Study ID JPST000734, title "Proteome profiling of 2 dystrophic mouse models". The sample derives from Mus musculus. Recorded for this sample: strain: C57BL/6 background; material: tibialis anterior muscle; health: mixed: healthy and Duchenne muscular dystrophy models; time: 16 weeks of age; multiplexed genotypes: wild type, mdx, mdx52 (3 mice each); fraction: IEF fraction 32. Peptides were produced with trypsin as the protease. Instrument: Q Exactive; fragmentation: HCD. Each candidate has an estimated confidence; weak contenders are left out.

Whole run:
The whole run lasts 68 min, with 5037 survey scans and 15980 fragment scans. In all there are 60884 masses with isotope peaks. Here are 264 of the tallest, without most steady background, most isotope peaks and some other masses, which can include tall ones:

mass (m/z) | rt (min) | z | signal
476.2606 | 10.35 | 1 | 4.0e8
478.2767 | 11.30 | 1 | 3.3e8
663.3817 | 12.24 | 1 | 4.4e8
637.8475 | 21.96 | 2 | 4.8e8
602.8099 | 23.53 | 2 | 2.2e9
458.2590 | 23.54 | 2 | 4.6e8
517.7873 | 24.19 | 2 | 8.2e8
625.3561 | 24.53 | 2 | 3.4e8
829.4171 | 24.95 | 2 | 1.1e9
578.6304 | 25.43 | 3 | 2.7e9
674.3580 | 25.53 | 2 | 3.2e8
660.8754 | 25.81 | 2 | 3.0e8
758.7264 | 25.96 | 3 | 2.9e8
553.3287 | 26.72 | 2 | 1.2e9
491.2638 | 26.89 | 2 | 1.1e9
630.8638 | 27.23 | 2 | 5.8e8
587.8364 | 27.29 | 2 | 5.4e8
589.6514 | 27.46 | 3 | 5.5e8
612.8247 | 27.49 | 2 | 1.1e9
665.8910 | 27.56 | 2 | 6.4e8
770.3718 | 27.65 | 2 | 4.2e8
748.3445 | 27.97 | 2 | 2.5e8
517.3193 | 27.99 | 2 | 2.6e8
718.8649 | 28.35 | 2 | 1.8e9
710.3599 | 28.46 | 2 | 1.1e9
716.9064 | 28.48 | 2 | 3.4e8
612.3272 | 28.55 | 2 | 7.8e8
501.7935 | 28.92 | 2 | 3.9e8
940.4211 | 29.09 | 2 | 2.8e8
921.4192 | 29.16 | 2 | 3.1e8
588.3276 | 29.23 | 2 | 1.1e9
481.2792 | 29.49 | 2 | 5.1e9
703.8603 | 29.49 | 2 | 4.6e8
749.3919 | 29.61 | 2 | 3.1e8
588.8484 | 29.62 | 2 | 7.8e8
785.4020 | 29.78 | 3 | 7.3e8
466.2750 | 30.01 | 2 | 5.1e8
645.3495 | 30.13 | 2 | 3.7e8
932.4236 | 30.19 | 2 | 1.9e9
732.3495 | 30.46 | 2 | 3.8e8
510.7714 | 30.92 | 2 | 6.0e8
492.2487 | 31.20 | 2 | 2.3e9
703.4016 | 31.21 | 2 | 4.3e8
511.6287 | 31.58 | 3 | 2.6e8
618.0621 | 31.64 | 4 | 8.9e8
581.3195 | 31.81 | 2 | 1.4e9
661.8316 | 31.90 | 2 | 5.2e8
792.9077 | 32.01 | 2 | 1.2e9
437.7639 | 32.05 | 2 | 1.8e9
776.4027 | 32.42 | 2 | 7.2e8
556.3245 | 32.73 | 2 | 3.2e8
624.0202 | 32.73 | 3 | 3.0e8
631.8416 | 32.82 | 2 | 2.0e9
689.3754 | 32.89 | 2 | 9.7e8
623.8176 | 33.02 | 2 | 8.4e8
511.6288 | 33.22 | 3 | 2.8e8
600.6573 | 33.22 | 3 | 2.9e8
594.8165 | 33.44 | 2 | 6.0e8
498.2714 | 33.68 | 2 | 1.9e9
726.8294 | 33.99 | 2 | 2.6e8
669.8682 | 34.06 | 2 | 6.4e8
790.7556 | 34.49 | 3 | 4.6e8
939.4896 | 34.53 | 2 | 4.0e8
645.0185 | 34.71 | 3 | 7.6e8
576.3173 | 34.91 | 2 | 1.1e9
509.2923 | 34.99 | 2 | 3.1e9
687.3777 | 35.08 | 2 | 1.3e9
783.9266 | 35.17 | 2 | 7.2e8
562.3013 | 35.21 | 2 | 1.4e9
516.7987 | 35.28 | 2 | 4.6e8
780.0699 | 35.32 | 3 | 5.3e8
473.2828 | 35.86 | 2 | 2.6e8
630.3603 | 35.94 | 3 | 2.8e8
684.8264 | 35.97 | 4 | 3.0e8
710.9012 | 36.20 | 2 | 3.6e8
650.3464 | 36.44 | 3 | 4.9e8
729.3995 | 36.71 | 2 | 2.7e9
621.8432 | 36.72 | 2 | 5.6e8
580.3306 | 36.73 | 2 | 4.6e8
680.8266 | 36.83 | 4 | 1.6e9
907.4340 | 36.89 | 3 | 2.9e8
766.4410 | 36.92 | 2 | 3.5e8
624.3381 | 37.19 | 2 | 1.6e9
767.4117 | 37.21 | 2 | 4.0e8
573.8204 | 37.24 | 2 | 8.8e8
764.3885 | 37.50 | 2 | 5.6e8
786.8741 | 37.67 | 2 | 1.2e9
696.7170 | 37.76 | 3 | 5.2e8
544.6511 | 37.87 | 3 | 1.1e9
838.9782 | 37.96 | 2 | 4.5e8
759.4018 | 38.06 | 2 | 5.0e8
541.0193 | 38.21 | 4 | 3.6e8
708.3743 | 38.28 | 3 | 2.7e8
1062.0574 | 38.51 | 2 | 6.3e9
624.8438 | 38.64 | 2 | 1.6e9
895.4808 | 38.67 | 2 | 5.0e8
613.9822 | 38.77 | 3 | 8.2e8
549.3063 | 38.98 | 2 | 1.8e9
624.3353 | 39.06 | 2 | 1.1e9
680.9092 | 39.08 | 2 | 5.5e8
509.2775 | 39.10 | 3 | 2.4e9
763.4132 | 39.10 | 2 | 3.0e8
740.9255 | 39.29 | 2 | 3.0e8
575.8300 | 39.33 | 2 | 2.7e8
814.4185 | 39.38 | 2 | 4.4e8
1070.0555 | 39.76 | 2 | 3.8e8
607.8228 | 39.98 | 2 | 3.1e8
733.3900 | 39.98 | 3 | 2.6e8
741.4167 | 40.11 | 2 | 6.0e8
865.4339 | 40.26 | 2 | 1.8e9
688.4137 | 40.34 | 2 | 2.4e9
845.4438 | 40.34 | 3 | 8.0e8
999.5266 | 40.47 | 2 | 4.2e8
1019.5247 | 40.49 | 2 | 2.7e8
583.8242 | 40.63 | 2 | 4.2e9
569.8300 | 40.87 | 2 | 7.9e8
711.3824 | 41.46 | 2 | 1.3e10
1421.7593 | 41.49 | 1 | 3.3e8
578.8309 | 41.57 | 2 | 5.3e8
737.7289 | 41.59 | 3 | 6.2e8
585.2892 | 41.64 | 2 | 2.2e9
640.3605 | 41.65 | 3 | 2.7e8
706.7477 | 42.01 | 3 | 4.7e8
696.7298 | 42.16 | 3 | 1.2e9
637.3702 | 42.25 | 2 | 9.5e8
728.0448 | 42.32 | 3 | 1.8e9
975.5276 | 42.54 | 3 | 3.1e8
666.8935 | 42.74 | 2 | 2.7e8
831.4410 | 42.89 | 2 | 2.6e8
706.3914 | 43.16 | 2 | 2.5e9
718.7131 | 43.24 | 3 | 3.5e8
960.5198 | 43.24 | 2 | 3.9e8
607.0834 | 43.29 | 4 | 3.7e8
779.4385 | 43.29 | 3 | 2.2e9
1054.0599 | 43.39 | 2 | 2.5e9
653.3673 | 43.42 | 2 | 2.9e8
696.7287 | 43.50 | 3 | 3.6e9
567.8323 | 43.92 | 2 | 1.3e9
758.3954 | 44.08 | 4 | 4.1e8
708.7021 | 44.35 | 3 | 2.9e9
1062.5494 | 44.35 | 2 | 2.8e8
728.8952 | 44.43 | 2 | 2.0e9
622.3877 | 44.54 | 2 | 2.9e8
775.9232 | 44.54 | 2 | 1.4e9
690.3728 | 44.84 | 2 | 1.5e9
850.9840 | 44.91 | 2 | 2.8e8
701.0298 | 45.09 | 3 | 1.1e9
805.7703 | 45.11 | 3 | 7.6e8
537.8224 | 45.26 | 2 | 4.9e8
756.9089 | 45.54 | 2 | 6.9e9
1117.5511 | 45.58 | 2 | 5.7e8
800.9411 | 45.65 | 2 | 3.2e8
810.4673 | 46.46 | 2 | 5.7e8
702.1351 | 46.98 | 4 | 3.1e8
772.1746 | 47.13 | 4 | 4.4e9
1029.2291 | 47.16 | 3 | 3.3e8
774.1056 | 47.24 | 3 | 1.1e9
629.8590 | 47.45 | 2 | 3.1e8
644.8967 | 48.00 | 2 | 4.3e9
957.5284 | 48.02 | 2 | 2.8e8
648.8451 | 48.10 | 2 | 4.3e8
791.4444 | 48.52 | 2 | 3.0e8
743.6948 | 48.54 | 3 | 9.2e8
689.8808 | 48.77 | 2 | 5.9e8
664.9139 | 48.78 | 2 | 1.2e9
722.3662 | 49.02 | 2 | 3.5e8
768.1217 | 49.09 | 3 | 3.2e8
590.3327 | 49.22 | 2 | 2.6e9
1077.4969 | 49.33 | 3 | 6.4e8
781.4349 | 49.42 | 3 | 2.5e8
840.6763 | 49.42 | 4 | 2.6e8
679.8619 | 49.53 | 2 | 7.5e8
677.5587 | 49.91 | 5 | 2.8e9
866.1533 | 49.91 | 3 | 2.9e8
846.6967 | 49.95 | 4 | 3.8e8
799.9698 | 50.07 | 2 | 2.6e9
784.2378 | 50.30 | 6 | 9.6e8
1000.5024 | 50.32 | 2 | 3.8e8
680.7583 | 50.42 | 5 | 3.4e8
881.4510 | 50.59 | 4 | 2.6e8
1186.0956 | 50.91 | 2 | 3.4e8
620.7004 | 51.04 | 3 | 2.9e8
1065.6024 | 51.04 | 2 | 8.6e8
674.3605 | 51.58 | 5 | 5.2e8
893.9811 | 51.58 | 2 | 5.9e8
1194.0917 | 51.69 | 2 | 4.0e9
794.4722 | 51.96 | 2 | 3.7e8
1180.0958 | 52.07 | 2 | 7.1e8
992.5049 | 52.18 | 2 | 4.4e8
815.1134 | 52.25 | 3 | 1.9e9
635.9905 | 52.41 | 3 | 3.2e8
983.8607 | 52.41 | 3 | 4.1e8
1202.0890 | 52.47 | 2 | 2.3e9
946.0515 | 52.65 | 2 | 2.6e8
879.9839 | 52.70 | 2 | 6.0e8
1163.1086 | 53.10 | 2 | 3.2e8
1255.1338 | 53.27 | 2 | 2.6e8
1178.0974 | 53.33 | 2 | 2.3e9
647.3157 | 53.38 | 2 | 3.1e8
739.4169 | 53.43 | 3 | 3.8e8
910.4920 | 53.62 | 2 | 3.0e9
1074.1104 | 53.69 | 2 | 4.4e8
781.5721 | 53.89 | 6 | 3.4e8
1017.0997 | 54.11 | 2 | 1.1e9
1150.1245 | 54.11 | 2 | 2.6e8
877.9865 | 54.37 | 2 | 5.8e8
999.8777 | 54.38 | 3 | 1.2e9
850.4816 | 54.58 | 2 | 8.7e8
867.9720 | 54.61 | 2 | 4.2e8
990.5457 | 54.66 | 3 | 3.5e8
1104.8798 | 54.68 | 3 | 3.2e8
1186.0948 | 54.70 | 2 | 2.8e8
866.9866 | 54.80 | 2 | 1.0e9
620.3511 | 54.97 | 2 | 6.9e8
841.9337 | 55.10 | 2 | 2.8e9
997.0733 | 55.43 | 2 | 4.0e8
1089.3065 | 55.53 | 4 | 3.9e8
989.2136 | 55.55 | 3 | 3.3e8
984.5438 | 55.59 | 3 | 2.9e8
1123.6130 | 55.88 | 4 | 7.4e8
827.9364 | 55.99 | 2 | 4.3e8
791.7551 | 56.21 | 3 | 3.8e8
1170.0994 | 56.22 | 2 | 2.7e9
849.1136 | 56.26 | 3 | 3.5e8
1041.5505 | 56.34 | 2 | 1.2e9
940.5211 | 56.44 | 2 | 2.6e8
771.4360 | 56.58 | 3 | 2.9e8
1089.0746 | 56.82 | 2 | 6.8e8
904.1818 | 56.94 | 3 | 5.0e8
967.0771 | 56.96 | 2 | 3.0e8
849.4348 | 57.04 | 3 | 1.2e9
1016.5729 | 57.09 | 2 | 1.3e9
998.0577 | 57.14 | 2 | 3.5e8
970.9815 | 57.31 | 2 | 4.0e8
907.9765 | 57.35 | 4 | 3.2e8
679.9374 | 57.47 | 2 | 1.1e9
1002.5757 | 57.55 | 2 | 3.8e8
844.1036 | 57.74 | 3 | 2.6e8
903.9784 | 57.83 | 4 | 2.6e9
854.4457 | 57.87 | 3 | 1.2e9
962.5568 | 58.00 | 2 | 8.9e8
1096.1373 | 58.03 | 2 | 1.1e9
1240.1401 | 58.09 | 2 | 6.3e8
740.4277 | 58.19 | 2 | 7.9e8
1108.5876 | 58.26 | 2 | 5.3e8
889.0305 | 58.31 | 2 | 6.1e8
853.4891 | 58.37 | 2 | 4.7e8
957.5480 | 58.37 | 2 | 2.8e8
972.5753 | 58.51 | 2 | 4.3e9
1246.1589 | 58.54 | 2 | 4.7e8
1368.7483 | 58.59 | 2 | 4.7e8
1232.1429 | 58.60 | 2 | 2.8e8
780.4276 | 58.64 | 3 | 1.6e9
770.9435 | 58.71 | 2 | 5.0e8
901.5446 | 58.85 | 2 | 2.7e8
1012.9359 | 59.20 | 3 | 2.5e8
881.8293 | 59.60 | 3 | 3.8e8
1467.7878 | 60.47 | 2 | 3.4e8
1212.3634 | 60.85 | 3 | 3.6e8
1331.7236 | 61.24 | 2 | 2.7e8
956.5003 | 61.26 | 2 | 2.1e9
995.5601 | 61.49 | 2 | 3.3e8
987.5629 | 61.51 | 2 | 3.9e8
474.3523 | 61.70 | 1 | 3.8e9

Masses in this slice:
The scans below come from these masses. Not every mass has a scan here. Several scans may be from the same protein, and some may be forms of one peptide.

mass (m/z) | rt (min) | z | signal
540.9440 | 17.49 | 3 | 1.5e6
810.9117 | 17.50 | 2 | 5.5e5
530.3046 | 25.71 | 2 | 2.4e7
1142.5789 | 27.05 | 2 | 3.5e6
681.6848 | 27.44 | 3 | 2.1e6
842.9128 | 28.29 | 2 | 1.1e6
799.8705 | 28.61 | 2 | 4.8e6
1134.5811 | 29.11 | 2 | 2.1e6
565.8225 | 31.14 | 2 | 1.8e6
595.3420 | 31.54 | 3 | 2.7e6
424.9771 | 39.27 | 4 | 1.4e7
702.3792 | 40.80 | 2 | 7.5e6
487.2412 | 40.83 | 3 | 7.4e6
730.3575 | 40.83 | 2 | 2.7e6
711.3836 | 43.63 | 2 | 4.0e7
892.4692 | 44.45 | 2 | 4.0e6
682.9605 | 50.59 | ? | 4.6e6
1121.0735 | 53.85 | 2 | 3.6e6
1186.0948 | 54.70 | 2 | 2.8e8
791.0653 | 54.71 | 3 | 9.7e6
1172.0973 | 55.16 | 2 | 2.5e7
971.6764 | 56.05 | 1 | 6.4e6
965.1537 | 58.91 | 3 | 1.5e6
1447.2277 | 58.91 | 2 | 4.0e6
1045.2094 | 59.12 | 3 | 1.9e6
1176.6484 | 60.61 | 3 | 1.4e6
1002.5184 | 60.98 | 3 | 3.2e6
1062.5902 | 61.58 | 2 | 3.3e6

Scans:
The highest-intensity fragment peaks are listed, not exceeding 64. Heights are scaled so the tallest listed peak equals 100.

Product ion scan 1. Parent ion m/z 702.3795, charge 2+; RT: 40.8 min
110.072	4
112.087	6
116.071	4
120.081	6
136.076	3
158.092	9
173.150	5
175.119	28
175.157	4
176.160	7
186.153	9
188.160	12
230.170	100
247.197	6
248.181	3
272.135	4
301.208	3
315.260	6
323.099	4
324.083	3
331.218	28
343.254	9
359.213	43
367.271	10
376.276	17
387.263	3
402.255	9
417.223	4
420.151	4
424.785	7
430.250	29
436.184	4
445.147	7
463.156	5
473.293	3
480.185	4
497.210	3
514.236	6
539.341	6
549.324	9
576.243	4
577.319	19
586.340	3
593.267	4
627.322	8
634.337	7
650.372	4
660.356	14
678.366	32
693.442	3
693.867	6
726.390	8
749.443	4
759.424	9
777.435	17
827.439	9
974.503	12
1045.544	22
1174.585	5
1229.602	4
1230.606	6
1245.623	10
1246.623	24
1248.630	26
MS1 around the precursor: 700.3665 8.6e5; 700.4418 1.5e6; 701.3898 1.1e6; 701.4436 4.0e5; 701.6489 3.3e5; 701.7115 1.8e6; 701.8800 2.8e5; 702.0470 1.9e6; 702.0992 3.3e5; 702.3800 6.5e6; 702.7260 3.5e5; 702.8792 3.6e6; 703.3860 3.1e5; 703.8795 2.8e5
Peptide call: (+229.16)-EAFTVID(-18.01)QNR
Match probability: 90%
Ions assigned:
112.087 Imm-R-17
120.081 Imm-F
158.092 y1-17
175.119 y1
230.170 tag ion
272.135 y2-17
331.218 a1
359.213 b1
402.255 a2
417.223 y3
430.250 b2
497.210 y4-17
514.236 y4
549.324 a3
577.319 b3
627.322 y5
650.372 a4
660.356 b4-18
678.366 b4
693.867 prec-17^2
726.390 y6
749.443 a5
759.424 b5-18
777.435 b5
827.439 y7
974.503 y8
1045.544 y9

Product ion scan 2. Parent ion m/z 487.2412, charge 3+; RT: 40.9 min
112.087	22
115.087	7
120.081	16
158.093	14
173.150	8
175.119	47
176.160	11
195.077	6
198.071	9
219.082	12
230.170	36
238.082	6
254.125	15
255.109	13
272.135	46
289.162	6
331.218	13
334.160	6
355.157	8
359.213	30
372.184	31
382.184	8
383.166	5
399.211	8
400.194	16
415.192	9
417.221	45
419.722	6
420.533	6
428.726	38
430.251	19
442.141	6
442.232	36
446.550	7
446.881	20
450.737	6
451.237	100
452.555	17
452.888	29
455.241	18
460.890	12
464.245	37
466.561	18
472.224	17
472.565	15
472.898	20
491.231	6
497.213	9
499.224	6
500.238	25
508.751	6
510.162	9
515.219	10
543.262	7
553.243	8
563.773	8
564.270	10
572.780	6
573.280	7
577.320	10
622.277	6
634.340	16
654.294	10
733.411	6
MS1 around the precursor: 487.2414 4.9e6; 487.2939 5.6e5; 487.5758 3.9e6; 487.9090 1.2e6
Relative to scan 1, this peptide measures about 55.96 Da heavier. The peaks in common include that scan's b1, b2, b3, y1 and y3.
Peptide call: (+229.16)-EAFTVIDQNR, carrying a calcium ion in place of two protons (+37.947 Da) at an undetermined site
Match probability: 90%
Ions assigned:
112.087 Imm-R-17
120.081 Imm-F
158.093 y1-17
175.119 y1
230.170 tag ion
272.135 y2-17
289.162 y2
331.218 a1
359.213 b1
383.166 y6-17^2
399.211 y3-18
400.194 y3-17
417.221 y3
430.251 b2
577.320 b3

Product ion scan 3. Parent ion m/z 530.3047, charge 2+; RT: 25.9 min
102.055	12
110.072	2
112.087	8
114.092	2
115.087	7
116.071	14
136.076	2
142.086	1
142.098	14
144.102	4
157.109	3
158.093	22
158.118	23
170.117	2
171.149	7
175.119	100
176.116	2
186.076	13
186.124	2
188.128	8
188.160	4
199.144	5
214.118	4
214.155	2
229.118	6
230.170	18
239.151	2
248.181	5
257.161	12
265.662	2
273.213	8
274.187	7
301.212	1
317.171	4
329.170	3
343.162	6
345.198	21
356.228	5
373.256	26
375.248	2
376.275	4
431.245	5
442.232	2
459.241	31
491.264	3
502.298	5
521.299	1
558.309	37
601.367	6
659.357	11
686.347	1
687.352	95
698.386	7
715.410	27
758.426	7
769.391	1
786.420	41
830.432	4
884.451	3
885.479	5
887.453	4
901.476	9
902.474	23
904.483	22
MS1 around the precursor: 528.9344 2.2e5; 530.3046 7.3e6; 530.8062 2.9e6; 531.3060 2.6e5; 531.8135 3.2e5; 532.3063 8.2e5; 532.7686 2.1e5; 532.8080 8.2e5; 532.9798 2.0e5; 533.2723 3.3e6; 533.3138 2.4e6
Peptide call: (+229.16)-DNVEVVR
Match probability: 99%
Ions assigned:
102.055 Imm-E
112.087 Imm-R-17
157.109 y1-18
158.093 y1-17
171.149 int(VV-28)
175.119 y1
186.124 int(NV-28)
199.144 int(VV)
214.118 int(NV)
229.118 int(VE)
230.170 tag ion
257.161 y2-17
274.187 y2
343.162 int(NVE)
345.198 b1
356.228 y3-17
373.256 y3
431.245 a2
442.232 int(NVEV)
459.241 b2
502.298 y4
521.299 prec-18^2
558.309 b3
601.367 y5
659.357 a4
687.352 b4
698.386 y6-17
715.410 y6
758.426 a5
769.391 b5-17
786.420 b5

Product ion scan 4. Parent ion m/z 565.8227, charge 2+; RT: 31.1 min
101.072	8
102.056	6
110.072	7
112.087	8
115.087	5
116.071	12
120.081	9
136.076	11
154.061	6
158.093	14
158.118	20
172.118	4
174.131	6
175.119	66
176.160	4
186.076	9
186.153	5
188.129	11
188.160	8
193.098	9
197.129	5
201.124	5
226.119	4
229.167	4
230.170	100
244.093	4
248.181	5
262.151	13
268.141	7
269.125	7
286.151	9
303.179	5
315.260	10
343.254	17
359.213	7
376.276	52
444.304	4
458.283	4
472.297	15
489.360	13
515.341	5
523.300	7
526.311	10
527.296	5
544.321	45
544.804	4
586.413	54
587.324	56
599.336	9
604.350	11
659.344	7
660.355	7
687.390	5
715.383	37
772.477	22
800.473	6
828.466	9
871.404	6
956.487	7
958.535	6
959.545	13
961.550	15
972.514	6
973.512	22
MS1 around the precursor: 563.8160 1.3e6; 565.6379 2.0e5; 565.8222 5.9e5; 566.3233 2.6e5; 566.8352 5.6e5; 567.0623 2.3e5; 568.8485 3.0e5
Peptide call: (+229.16)-LEDQLQR
Match probability: 98%
Ions assigned:
101.072 Imm-Q
102.056 Imm-E
112.087 Imm-R-17
158.093 y1-17
175.119 y1
230.170 tag ion
286.151 y2-17
303.179 y2
315.260 a1
343.254 b1
444.304 a2
472.297 b2
526.311 y4-18
527.296 y4-17
544.321 y4
587.324 b3
659.344 y5
687.390 a4
715.383 b4
800.473 a5
828.466 b5

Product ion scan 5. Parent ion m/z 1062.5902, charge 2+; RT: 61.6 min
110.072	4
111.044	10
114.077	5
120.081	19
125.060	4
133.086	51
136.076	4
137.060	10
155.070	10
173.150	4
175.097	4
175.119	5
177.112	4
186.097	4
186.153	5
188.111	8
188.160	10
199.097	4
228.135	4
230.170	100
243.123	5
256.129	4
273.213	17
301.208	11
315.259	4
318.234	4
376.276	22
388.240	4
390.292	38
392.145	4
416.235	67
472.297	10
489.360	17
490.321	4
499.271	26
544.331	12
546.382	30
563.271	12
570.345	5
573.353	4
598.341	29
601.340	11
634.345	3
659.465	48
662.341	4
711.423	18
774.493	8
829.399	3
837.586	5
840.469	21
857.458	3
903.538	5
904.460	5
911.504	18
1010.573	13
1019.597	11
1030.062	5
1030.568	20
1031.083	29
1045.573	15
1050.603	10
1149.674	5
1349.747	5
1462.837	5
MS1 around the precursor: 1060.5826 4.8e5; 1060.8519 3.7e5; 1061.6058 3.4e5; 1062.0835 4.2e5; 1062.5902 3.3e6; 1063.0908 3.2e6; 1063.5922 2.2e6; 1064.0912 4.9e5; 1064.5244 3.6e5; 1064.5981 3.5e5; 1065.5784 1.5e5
Peptide call: unidentified

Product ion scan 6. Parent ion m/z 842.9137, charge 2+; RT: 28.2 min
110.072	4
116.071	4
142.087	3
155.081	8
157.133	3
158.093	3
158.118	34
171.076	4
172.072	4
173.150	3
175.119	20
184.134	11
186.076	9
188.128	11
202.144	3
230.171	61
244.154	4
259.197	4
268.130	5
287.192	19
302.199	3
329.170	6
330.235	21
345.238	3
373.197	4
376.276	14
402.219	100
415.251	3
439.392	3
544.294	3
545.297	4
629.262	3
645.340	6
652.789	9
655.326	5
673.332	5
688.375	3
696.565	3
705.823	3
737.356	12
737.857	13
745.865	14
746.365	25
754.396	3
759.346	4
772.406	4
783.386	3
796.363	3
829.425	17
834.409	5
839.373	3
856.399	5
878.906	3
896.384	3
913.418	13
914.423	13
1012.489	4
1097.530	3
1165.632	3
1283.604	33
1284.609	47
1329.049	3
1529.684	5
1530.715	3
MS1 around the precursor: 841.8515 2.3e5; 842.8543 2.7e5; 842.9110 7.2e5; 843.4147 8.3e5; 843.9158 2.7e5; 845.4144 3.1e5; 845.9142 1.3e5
Peptide call: (+229.16)-GDP(+15.99)GTVGPP(+15.99)GPMGER
Match probability: 45%
Not ruled out: (+229.16)-GDP(+15.99)GTVGPPGPM(+15.99)GER (25%)
Ions assigned (best match):
158.093 y1-17
175.119 y1
230.171 tag ion
259.197 a1
268.130 int(GPP(+15.99))
287.192 b1
402.219 b2
645.340 a5
655.326 b5-18
673.332 b5
754.396 b6-18
759.346 y7
772.406 b6
829.425 b7
839.373 y8-17
856.399 y8
913.418 y9
914.423 y9 13C
1012.489 y10
1283.604 y13
1284.609 y13 13C

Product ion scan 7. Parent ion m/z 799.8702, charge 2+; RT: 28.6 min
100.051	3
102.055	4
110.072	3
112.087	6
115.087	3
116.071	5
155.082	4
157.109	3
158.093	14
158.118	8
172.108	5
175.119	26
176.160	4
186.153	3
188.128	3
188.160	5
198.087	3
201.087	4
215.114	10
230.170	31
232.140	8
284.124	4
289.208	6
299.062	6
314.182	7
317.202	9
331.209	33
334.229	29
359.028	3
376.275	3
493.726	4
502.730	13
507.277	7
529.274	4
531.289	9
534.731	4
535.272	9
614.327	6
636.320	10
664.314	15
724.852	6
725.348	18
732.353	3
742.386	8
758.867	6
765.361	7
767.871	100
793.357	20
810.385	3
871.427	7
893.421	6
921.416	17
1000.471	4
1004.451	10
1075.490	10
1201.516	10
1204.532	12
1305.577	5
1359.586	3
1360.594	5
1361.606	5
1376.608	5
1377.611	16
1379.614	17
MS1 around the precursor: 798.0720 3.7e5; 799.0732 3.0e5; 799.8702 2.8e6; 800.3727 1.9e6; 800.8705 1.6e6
Peptide call: (+229.16)-SW(+31.99)EEQM(+15.99)AEVGR
Match probability: 90%
Ions assigned:
102.055 Imm-E
112.087 Imm-R-17
157.109 y1-18
158.093 y1-17
175.119 y1
215.114 y2-17
230.170 tag ion
232.140 y2
289.208 a1
314.182 y3-17
317.202 b1
331.209 y3
507.277 a2
531.289 y5
535.272 b2
614.327 y6-64
636.320 a3
664.314 b3
742.386 y7-64
765.361 a4
767.871 prec-64^2
793.357 b4
871.427 y8-64
893.421 a5
921.416 b5
1000.471 y9-64
1004.451 b6-64
1075.490 b7-64
1204.532 b8-64

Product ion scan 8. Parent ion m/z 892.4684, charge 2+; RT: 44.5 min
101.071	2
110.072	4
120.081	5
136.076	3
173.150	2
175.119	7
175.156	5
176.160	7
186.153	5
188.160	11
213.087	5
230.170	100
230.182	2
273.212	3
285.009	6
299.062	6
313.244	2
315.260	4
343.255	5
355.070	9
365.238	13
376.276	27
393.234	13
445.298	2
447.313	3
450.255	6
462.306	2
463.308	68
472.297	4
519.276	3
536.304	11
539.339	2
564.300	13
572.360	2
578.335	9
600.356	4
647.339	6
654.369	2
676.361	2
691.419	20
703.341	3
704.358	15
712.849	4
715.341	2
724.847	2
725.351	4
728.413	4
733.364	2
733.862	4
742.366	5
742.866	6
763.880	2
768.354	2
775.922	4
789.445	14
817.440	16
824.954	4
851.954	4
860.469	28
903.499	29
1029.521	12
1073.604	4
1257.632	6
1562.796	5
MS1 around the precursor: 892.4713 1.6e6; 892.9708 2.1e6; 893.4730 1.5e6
Peptide call: (+229.16)-YGNM(+15.99)GLPDIDSK(+229.16)
Match probability: 99%
Ions assigned:
136.076 Imm-Y
230.170 tag ion
365.238 a1
376.276 y1
393.234 b1
445.298 y2-18
450.255 b2
463.308 y2
536.304 a3
564.300 b3
578.335 y3
647.339 b4-64
691.419 y4
704.358 b5-64
768.354 b5
817.440 b6-64
860.469 prec-64^2
903.499 y6
1029.521 b8-64
1073.604 y8
1257.632 b10-64

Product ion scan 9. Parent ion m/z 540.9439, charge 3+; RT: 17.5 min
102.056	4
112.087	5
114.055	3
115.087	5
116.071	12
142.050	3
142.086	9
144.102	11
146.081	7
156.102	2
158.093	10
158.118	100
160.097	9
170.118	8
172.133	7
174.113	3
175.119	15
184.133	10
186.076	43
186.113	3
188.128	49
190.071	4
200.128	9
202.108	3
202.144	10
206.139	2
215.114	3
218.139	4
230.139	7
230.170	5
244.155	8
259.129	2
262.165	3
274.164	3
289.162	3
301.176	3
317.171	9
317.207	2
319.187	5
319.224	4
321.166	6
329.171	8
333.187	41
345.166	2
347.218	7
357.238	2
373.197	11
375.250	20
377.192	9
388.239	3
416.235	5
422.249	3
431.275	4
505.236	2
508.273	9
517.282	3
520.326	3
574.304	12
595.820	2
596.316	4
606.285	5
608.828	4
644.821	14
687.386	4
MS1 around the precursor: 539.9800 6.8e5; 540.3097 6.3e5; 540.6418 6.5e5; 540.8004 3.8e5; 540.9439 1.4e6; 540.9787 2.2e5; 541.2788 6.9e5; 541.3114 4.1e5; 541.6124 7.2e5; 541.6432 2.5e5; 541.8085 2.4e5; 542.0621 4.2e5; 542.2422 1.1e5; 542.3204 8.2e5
Peptide call: (+229.16)-GETGLRGDTGN(+0.98)TGR
Match probability: 99%
Ions assigned:
102.056 Imm-E
112.087 Imm-R-17
158.093 y1-17
175.119 y1
215.114 y2-17
230.170 tag ion
333.187 y3
388.239 a2
416.235 b2
422.249 b6^2
505.236 y5
508.273 b8^2
517.282 b3
574.304 b4
606.285 y6
644.821 b11^2
687.386 b5

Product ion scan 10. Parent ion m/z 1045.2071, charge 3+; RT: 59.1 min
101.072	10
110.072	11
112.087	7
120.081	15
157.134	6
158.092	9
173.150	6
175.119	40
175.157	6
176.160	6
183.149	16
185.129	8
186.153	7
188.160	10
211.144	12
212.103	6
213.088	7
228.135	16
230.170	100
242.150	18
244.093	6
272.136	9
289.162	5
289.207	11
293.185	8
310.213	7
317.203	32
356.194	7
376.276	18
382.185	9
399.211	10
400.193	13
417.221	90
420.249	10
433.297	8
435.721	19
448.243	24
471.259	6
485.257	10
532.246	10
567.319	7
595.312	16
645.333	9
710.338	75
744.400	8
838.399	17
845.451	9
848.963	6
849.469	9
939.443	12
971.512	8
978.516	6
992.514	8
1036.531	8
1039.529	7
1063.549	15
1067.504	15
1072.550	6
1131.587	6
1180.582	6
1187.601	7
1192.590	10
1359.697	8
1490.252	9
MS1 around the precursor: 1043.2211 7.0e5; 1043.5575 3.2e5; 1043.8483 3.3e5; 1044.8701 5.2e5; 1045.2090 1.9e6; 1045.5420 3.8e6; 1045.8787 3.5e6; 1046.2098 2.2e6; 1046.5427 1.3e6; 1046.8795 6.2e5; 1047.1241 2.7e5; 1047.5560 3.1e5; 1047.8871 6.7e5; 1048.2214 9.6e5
Compared with scan 2, the neutral mass is about 1673.90 Da heavier. Recurring here: that scan's y1, y2 and y3.
Peptide call: (+229.16)-SMFDQTQIQEFK(+229.16)EAFTVIDQNR
Match probability: 99%
Ions assigned:
101.072 Imm-Q
112.087 Imm-R-17
120.081 Imm-F
158.092 y1-17
175.119 y1
230.170 tag ion
242.150 int(QI)
244.093 int(DQ)
272.136 y2-17
289.162 y2
289.207 a1
317.203 b1
399.211 y3-18
400.193 y3-17
417.221 y3
420.249 a2
448.243 b2
471.259 int(QTQI)
532.246 y4
567.319 a3
595.312 b3
645.333 y5
710.338 b4
744.400 y6
838.399 b5
845.451 y7
848.963 y12^2
849.469 y12^2 13C
939.443 b6
971.512 b12^2
992.514 y8
1039.529 prec-17^3
1063.549 y9
1067.504 b7
1180.582 b8
1192.590 y10

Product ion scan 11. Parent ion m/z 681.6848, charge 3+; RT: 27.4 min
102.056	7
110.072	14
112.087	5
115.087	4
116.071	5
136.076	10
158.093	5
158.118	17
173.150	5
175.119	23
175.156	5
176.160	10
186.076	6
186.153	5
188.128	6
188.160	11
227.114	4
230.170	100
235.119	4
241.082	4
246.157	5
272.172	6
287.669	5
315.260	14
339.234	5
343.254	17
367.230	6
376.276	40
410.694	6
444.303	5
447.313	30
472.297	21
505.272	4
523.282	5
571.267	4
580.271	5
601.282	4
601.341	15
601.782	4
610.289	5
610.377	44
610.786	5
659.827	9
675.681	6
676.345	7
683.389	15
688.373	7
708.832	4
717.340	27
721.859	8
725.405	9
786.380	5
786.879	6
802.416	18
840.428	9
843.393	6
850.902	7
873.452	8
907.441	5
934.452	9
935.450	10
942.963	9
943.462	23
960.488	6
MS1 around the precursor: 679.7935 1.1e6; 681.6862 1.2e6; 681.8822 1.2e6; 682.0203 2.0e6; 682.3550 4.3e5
Peptide call: (+229.16)-LEESNASSRDDYAK(+229.16)
Match probability: 99%
Ions assigned:
102.056 Imm-E
112.087 Imm-R-17
136.076 Imm-Y
230.170 tag ion
315.260 a1
343.254 b1
376.276 y1
444.303 a2
447.313 y2
472.297 b2
601.341 b3
610.377 y3
659.827 b10^2
675.681 prec-18^3
688.373 b4
708.832 b11-17^2
717.340 b11^2
721.859 y11^2
725.405 y4
786.380 y12^2
786.879 y12^2 13C
802.416 b5
840.428 y5
850.902 y13^2
873.452 b6
943.462 b7-17
960.488 b7

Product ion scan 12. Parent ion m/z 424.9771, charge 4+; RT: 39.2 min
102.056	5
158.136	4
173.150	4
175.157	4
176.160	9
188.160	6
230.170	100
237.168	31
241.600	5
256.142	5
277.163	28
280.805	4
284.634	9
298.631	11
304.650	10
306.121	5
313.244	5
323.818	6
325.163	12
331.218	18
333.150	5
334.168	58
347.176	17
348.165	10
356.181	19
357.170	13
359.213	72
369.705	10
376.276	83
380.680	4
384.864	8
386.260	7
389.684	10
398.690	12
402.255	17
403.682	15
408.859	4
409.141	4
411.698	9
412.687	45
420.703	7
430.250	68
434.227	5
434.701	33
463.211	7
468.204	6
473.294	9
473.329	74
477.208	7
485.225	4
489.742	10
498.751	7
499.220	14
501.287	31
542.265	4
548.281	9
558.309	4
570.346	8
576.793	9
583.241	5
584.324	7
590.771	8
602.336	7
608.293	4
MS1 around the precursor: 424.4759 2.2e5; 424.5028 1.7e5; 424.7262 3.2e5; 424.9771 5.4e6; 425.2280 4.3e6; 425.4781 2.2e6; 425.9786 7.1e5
Peptide call: unidentified

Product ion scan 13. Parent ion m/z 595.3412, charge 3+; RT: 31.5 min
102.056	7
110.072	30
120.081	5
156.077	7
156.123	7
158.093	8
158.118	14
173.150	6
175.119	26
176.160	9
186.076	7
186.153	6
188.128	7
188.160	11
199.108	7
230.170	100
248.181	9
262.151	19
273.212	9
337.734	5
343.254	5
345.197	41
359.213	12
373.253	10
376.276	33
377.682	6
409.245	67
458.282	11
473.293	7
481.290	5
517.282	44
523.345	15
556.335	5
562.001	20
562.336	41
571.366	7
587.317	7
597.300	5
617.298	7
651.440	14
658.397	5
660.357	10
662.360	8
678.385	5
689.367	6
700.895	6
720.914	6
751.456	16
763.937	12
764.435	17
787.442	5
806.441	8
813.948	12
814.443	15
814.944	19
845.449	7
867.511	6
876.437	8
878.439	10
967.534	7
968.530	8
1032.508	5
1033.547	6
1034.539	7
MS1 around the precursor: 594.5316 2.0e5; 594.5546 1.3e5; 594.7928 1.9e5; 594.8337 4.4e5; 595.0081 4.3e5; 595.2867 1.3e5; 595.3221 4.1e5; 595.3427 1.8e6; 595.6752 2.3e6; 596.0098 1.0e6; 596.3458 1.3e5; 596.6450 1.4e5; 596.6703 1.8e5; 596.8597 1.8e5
Peptide call: (+229.16)-DK(+229.16)DTDK(+100.02)FK(+229.16)
Match probability: 90%
Ions assigned:
120.081 Imm-F
230.170 tag ion
345.197 b1
376.276 y1
409.245 b3^2
517.282 b5^2
523.345 y2
689.367 int(K(+229.16)DTD)
751.456 y3
967.534 y5
968.530 y5 13C

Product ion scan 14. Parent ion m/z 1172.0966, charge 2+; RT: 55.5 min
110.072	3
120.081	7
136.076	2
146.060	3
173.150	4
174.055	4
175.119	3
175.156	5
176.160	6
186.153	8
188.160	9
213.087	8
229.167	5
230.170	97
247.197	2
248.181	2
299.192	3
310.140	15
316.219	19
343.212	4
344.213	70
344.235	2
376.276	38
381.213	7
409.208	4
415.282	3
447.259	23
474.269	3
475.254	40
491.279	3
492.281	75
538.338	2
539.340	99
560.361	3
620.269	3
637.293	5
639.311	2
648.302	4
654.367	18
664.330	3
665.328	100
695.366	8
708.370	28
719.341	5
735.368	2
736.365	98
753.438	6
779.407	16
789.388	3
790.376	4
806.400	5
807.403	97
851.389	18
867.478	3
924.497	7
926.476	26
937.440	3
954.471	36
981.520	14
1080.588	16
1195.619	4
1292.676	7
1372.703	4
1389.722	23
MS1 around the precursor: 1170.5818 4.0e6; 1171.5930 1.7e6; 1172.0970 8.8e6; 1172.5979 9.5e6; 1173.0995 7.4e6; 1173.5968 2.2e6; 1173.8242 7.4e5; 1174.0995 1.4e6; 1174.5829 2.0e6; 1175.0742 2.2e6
Peptide call: (+229.16)-NMW(+3.99)AAFPPDVGGNVDYK(+229.16)
Match probability: 90%
Ions assigned:
120.081 Imm-F
136.076 Imm-Y
213.087 int(PD)
230.170 tag ion
310.140 int(PPD)
316.219 a1
344.213 b1
376.276 y1
409.208 int(PPDV)
447.259 a2
475.254 b2
539.340 y2
648.302 b3-17
654.367 y3
665.328 b3
695.366 y11^2
708.370 a4
719.341 b4-17
736.365 b4
753.438 y4
779.407 a5
789.388 b5-18
790.376 b5-17
807.403 b5
867.478 y5
924.497 y6
926.476 a6
937.440 b6-17
954.471 b6
981.520 y7
1080.588 y8
1195.619 y9
1292.676 y10
1372.703 y11-17
1389.722 y11

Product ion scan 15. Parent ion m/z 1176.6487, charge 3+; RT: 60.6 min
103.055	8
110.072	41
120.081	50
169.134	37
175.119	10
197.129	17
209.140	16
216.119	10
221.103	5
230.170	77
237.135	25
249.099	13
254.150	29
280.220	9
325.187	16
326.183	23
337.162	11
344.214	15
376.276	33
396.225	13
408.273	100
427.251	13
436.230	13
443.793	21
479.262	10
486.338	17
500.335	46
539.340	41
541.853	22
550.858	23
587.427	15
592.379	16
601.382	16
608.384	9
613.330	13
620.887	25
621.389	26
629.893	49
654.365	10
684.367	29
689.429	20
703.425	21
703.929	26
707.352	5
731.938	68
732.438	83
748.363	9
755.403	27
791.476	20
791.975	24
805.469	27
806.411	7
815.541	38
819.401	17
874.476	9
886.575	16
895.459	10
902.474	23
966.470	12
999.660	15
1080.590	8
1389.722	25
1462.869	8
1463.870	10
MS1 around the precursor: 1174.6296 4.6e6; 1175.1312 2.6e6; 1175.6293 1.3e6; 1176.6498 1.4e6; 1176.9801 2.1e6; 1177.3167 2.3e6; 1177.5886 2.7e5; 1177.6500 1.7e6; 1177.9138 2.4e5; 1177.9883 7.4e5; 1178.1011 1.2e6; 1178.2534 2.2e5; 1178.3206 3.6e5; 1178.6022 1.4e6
Peptide call: (+229.16)-K(+229.16)LDALTTGFGFPVGAATLADEVGVDVAQHVA
Match probability: 90%
Ions assigned:
110.072 Imm-H
120.081 Imm-F
169.134 int(PV-28)
197.129 int(PV)
209.140 int(HV-28)
230.170 tag ion
237.135 int(HV)
254.150 int(PVG)
325.187 int(PVGA)
326.183 y3
337.162 int(AQH)
396.225 int(PVGAA)
408.273 b3^2
436.230 y4-18
443.793 b4^2
500.335 b5^2
541.853 b6-18^2
550.858 b6^2
587.427 b1
592.379 b7-18^2
601.382 b7^2
620.887 b8-18^2
621.389 b8-18^2 13C
629.893 b8^2
703.425 b9^2
703.929 b9^2 13C
731.938 b10^2
732.438 b10^2 13C
805.469 b11^2
815.541 b3
886.575 b4
895.459 y9
902.474 y19-18^2
999.660 b5
1462.869 b10
1463.870 b10 13C

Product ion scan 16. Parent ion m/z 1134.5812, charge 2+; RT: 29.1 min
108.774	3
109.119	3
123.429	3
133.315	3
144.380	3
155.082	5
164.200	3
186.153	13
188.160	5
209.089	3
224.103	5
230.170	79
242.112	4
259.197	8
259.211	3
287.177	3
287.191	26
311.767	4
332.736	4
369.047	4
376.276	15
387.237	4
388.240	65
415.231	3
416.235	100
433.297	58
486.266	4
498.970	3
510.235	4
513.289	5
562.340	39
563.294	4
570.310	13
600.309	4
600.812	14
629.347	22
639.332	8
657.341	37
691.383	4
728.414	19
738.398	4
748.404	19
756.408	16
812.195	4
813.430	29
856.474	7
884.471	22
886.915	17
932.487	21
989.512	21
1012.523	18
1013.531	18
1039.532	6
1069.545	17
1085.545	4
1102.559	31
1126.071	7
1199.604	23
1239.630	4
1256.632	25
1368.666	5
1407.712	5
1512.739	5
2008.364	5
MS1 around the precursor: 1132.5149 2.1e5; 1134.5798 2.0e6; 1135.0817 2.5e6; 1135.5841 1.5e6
Peptide call: (+229.16)-GEPGSVGAQGPP(+15.99)GPSGEEGK(+229.16)
Match probability: 90%
Ions assigned:
155.082 int(PG)
224.103 int(PGS-18)
230.170 tag ion
242.112 int(PGS)
259.197 a1
287.191 b1
376.276 y1
388.240 a2
416.235 b2
433.297 y2
513.289 b3
562.340 y3
570.310 b4
600.309 y10^2
629.347 a5
639.332 b5-18
657.341 b5
691.383 y4
728.414 a6
738.398 b6-18
748.404 y5
756.408 b6
813.430 b7
856.474 a8
884.471 b8
932.487 y7
989.512 y8
1012.523 b9
1013.531 b9 13C
1069.545 b10
1102.559 y9
1126.071 prec-17^2
1199.604 y10
1256.632 y11
1512.739 y14

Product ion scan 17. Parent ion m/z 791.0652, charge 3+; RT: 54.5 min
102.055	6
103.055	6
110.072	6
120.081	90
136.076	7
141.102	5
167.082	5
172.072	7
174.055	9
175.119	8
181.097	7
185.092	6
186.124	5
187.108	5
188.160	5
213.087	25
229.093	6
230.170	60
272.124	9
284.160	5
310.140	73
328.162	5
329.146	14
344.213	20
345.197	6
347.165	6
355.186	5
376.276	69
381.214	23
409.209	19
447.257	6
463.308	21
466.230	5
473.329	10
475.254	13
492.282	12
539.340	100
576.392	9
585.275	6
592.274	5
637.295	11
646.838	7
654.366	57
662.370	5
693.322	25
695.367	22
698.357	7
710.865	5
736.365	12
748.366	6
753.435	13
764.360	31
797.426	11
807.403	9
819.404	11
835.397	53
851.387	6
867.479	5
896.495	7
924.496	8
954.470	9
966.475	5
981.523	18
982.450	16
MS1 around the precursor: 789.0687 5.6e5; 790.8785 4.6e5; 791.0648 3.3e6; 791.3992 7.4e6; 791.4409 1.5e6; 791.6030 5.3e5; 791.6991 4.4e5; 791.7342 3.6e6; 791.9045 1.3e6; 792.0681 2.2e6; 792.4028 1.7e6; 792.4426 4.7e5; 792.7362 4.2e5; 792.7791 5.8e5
Relative to scan 14, the neutral mass is about 28.00 Da heavier. Recurring here: that scan's y1, y2, y3, y4, y5, y6, y7 and y11^2. Shifted by that mass: scan 14's b3 to 693.322, b4 to 764.360, b5 to 835.397.
Peptide call: (+229.16)-NMW(+31.99)AAFPPDVGGNVDYK(+229.16)
Match probability: 90%
Ions assigned:
120.081 Imm-F
136.076 Imm-Y
172.072 int(GN)
185.092 int(PD-28)
213.087 int(PD)
229.093 int(GGN)
230.170 tag ion
272.124 int(DVG)
310.140 int(PPD)
328.162 int(VGGN)
329.146 int(NVD)
344.213 b1
376.276 y1
409.209 int(PPDV)
447.257 a2
466.230 int(PPDVG)
475.254 b2
539.340 y2
646.838 y10^2
654.366 y3
693.322 b3
695.367 y11^2
736.365 a4
753.435 y4
764.360 b4
807.403 a5
835.397 b5
867.479 y5
924.496 y6
981.523 y7

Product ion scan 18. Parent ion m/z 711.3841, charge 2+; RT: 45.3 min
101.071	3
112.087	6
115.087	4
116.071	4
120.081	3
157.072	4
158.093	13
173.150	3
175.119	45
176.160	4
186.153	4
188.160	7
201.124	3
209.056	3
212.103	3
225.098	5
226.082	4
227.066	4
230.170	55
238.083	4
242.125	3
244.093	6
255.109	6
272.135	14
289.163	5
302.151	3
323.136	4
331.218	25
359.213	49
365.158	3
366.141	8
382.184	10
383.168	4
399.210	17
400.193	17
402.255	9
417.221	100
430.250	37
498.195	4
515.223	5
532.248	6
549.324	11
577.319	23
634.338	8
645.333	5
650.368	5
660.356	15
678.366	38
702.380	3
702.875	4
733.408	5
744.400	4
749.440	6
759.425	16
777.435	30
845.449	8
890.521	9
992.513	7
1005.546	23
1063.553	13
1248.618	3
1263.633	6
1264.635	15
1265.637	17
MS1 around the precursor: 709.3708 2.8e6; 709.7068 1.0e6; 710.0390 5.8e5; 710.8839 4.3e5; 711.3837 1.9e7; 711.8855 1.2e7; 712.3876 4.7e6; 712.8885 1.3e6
Compared with scan 1, this peptide measures about 18.01 Da heavier. Recurring here: that scan's b1, b2, b3, b4, b5, y1 and y3. Shifted by that mass: scan 1's y4 to 532.248, y5 to 645.333, y6 to 744.400, y7 to 845.449, y8 to 992.513.
Peptide call: (+229.16)-EAFTVIDQNR
Match probability: 99%
Ions assigned:
101.071 Imm-Q
112.087 Imm-R-17
120.081 Imm-F
158.093 y1-17
175.119 y1
201.124 int(TV)
230.170 tag ion
244.093 int(DQ)
272.135 y2-17
289.163 y2
331.218 a1
359.213 b1
399.210 y3-18
400.193 y3-17
402.255 a2
417.221 y3
430.250 b2
515.223 y4-17
532.248 y4
549.324 a3
577.319 b3
645.333 y5
650.368 a4
660.356 b4-18
678.366 b4
702.380 prec-18^2
702.875 prec-17^2
744.400 y6
749.440 a5
759.425 b5-18
777.435 b5
845.449 y7
890.521 b6
992.513 y8
1005.546 b7
1063.553 y9

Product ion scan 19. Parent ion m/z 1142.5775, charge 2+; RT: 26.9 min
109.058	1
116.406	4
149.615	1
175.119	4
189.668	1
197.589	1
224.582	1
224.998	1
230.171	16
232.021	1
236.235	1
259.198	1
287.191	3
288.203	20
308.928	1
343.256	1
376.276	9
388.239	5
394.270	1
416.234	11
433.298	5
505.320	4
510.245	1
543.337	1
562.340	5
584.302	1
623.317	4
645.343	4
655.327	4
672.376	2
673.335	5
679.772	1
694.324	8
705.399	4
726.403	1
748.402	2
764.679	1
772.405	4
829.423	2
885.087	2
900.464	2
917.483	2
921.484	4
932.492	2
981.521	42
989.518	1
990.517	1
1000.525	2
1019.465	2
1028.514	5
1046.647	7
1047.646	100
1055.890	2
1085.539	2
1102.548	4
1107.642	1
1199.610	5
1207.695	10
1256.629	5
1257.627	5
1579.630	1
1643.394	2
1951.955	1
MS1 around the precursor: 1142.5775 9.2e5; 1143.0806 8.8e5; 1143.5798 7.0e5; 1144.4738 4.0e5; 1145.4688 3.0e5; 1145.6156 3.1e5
Against scan 16, the neutral mass is about 15.99 Da heavier. Recurring here: scan 16's y2, y3, y5, y7, y8, y9, y10 and y11. Shifted by that mass: scan 16's b5 to 673.335, b6 to 772.405, b7 to 829.423, b8 to 900.464, b9 to 1028.514.
Peptide call: (+229.16)-GEP(+15.99)GSVGAQGPP(+15.99)GPSGEEGK(+229.16)
Match probability: 70%
Ions assigned:
230.171 tag ion
259.198 a1
287.191 b1
376.276 y1
388.239 a2
416.234 b2
433.298 y2
562.340 y3
645.343 a5
655.327 b5-18
673.335 b5
748.402 y5
772.405 b6
829.423 b7
900.464 b8
932.492 y7
989.518 y8
990.517 y8 13C
1000.525 a9
1028.514 b9
1085.539 b10
1102.548 y9
1199.610 y10
1256.629 y11
1257.627 y11 13C

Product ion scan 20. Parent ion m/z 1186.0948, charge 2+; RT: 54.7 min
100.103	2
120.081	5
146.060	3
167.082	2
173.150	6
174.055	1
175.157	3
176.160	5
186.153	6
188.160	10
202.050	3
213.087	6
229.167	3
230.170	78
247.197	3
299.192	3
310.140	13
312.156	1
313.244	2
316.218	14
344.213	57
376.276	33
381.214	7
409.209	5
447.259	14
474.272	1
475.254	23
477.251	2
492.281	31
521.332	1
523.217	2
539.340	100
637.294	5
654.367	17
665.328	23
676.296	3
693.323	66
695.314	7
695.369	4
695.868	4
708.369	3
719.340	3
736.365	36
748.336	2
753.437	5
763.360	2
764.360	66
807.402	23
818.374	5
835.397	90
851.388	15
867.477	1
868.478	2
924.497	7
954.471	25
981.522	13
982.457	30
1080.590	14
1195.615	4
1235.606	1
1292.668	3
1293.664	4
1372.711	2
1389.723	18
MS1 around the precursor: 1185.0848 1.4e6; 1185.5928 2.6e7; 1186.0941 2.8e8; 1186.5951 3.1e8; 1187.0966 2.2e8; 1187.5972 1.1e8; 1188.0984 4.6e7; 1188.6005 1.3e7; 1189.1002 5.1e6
The same neutral mass as scan 17, in a different charge state and at about the same time. Recurring here: that scan's y1, y2, y3, y4, y5, y6, y7 and y11^2.
Peptide call: (+229.16)-NMW(+31.99)AAFPPDVGGNVDYK(+229.16)
Match probability: 90%
Ions assigned:
120.081 Imm-F
213.087 int(PD)
230.170 tag ion
310.140 int(PPD)
312.156 int(PDV)
316.218 a1
344.213 b1
376.276 y1
409.209 int(PPDV)
447.259 a2
475.254 b2
521.332 y2-18
539.340 y2
654.367 y3
665.328 a3
676.296 b3-17
693.323 b3
695.369 y11^2
695.868 y11^2 13C
736.365 a4
753.437 y4
764.360 b4
807.402 a5
818.374 b5-17
835.397 b5
867.477 y5
924.497 y6
954.471 a6
981.522 y7
982.457 b6
1080.590 y8
1195.615 y9
1292.668 y10
1293.664 y10 13C
1389.723 y11

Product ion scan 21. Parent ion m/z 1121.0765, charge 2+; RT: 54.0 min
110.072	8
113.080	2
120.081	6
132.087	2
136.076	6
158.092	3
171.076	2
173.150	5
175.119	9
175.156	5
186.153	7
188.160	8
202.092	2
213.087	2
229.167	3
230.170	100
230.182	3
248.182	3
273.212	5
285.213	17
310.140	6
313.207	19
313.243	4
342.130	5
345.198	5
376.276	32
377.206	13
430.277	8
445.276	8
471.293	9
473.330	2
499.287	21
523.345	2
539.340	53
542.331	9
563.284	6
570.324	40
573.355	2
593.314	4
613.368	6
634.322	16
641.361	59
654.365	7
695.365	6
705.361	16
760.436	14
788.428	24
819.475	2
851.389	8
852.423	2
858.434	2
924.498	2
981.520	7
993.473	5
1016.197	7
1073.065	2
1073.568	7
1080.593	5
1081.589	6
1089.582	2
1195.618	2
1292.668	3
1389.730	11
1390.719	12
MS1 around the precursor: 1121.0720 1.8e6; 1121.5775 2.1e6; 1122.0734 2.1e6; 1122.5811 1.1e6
Against scan 14, this peptide measures about 102.04 Da lighter. Shared peaks include that scan's y3, y6, y7, y8, y9, y10, y11 and y11^2. Shifted by that mass: scan 14's b3 to 563.284 (b2 here), b4 to 634.322 (b3 here), b5 to 705.361 (b4 here), b6 to 852.423 (b5 here).
Peptide call: (+229.16)-M(+15.99)WAAFPPDVGGNVDYK(+229.16)
Match probability: 99%
Ions assigned:
120.081 Imm-F
136.076 Imm-Y
230.170 tag ion
310.140 int(PPD)
376.276 y1
377.206 b1
499.287 b2-64
539.340 y2
563.284 b2
570.324 b3-64
634.322 b3
641.361 b4-64
654.365 y3
695.365 y11^2
705.361 b4
788.428 b5-64
852.423 b5
924.498 y6
981.520 y7
1080.593 y8
1081.589 y8 13C
1195.618 y9
1292.668 y10
1389.730 y11

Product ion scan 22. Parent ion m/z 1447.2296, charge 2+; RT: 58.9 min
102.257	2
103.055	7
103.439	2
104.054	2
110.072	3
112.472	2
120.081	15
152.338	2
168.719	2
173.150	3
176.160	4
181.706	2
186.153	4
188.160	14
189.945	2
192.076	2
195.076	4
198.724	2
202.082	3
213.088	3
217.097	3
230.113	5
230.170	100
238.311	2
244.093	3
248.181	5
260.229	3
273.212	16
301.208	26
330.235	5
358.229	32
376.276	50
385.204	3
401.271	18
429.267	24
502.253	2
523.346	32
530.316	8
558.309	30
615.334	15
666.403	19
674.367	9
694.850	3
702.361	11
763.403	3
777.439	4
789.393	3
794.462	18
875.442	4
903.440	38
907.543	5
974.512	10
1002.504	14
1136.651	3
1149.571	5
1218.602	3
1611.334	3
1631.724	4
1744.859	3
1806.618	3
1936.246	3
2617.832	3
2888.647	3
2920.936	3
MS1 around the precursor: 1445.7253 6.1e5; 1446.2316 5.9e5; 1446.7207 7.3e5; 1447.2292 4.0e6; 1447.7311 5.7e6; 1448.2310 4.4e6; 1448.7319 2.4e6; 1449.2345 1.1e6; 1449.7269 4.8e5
Peptide call: (+229.16)-AGAEGSSNVFSMFDQTQIQE(+14.02)FK(+229.16)
Match probability: 90%
Ions assigned:
104.054 Imm-M
120.081 Imm-F
202.082 int(SN)
230.113 int(QT)
230.170 tag ion
244.093 int(DQ)
273.212 a1
301.208 b1
330.235 a2
358.229 b2
376.276 y1
401.271 a3
429.267 b3
523.346 y2
530.316 a4
558.309 b4
615.334 b5
666.403 y3
674.367 a6
702.361 b6
777.439 y4-17
789.393 b7
794.462 y4
875.442 a8
903.440 b8
907.543 y5
974.512 a9
1002.504 b9
1136.651 y7
1149.571 b10
1218.602 b11-18

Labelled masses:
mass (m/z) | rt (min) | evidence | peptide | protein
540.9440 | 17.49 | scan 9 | (+229.16)-GETGLRGDTGN(+0.98)TGR | Col1a2
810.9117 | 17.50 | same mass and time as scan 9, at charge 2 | (+229.16)-GETGLRGDTGN(+0.98)TGR | Col1a2
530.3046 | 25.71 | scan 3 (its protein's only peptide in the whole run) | (+229.16)-DNVEVVR | Limch1 (rests on one peptide)
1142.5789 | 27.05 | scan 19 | (+229.16)-GEP(+15.99)GSVGAQGPP(+15.99)GPSGEEGK(+229.16) (uncertain) | Col1a2, if the peptide is right
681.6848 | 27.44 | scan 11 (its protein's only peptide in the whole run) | (+229.16)-LEESNASSRDDYAK(+229.16) | Ppp1r3a (rests on one peptide)
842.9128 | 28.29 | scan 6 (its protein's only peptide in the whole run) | (+229.16)-GDP(+15.99)GTVGPP(+15.99)GPMGER (only a guess) | Col5a2, if the peptide is right (rests on one peptide)
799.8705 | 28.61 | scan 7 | (+229.16)-SW(+31.99)EEQM(+15.99)AEVGR | Tfam
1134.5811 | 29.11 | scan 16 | (+229.16)-GEPGSVGAQGPP(+15.99)GPSGEEGK(+229.16) | Col1a2
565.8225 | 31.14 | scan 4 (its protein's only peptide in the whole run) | (+229.16)-LEDQLQR | Mospd2 (rests on one peptide)
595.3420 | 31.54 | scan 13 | (+229.16)-DK(+229.16)DTDK(+100.02)FK(+229.16) | Eif4h
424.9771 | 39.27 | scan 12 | no label | -
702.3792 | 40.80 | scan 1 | (+229.16)-EAFTVID(-18.01)QNR | Myl11
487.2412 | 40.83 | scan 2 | (+229.16)-EAFTVIDQNR + a calcium ion in place of two protons (+37.947 Da) (site open) | Myl11
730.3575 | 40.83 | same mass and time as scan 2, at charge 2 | (+229.16)-EAFTVIDQNR + a calcium ion in place of two protons (+37.947 Da) (site open) | Myl11
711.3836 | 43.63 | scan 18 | (+229.16)-EAFTVIDQNR | Myl11
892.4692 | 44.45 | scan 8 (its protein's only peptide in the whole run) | (+229.16)-YGNM(+15.99)GLPDIDSK(+229.16) | Unc93b1 (rests on one peptide)
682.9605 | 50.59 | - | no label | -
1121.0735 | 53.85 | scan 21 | (+229.16)-M(+15.99)WAAFPPDVGGNVDYK(+229.16) | Myl11
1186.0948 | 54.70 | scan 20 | (+229.16)-NMW(+31.99)AAFPPDVGGNVDYK(+229.16) | Myl11
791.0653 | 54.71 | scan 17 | (+229.16)-NMW(+31.99)AAFPPDVGGNVDYK(+229.16) | Myl11
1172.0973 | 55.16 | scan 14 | (+229.16)-NMW(+3.99)AAFPPDVGGNVDYK(+229.16) | Myl11
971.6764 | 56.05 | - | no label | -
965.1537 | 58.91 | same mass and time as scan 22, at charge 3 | (+229.16)-AGAEGSSNVFSMFDQTQIQE(+14.02)FK(+229.16) | Myl11
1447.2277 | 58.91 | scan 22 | (+229.16)-AGAEGSSNVFSMFDQTQIQE(+14.02)FK(+229.16) | Myl11
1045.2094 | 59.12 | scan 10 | (+229.16)-SMFDQTQIQEFK(+229.16)EAFTVIDQNR | Myl11
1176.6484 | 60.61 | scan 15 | (+229.16)-K(+229.16)LDALTTGFGFPVGAATLADEVGVDVAQHVA | Hadha
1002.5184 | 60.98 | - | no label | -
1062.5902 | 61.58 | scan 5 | no label | -

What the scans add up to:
- Scans 1, 2, 10, 14, 17, 18, 20, 21 and 22: 5 peptides of Myosin regulatory light chain 11 (Myl11, P97457). These scans cover residues 10-41 and 138-154 of its 169 residues.
- Scans 9 and 16: 2 peptides of Collagen alpha-2(I) chain (Col1a2, Q01149). These scans cover residues 367-386 and 664-677 of its 1372 residues. Scan 19 may belong here too.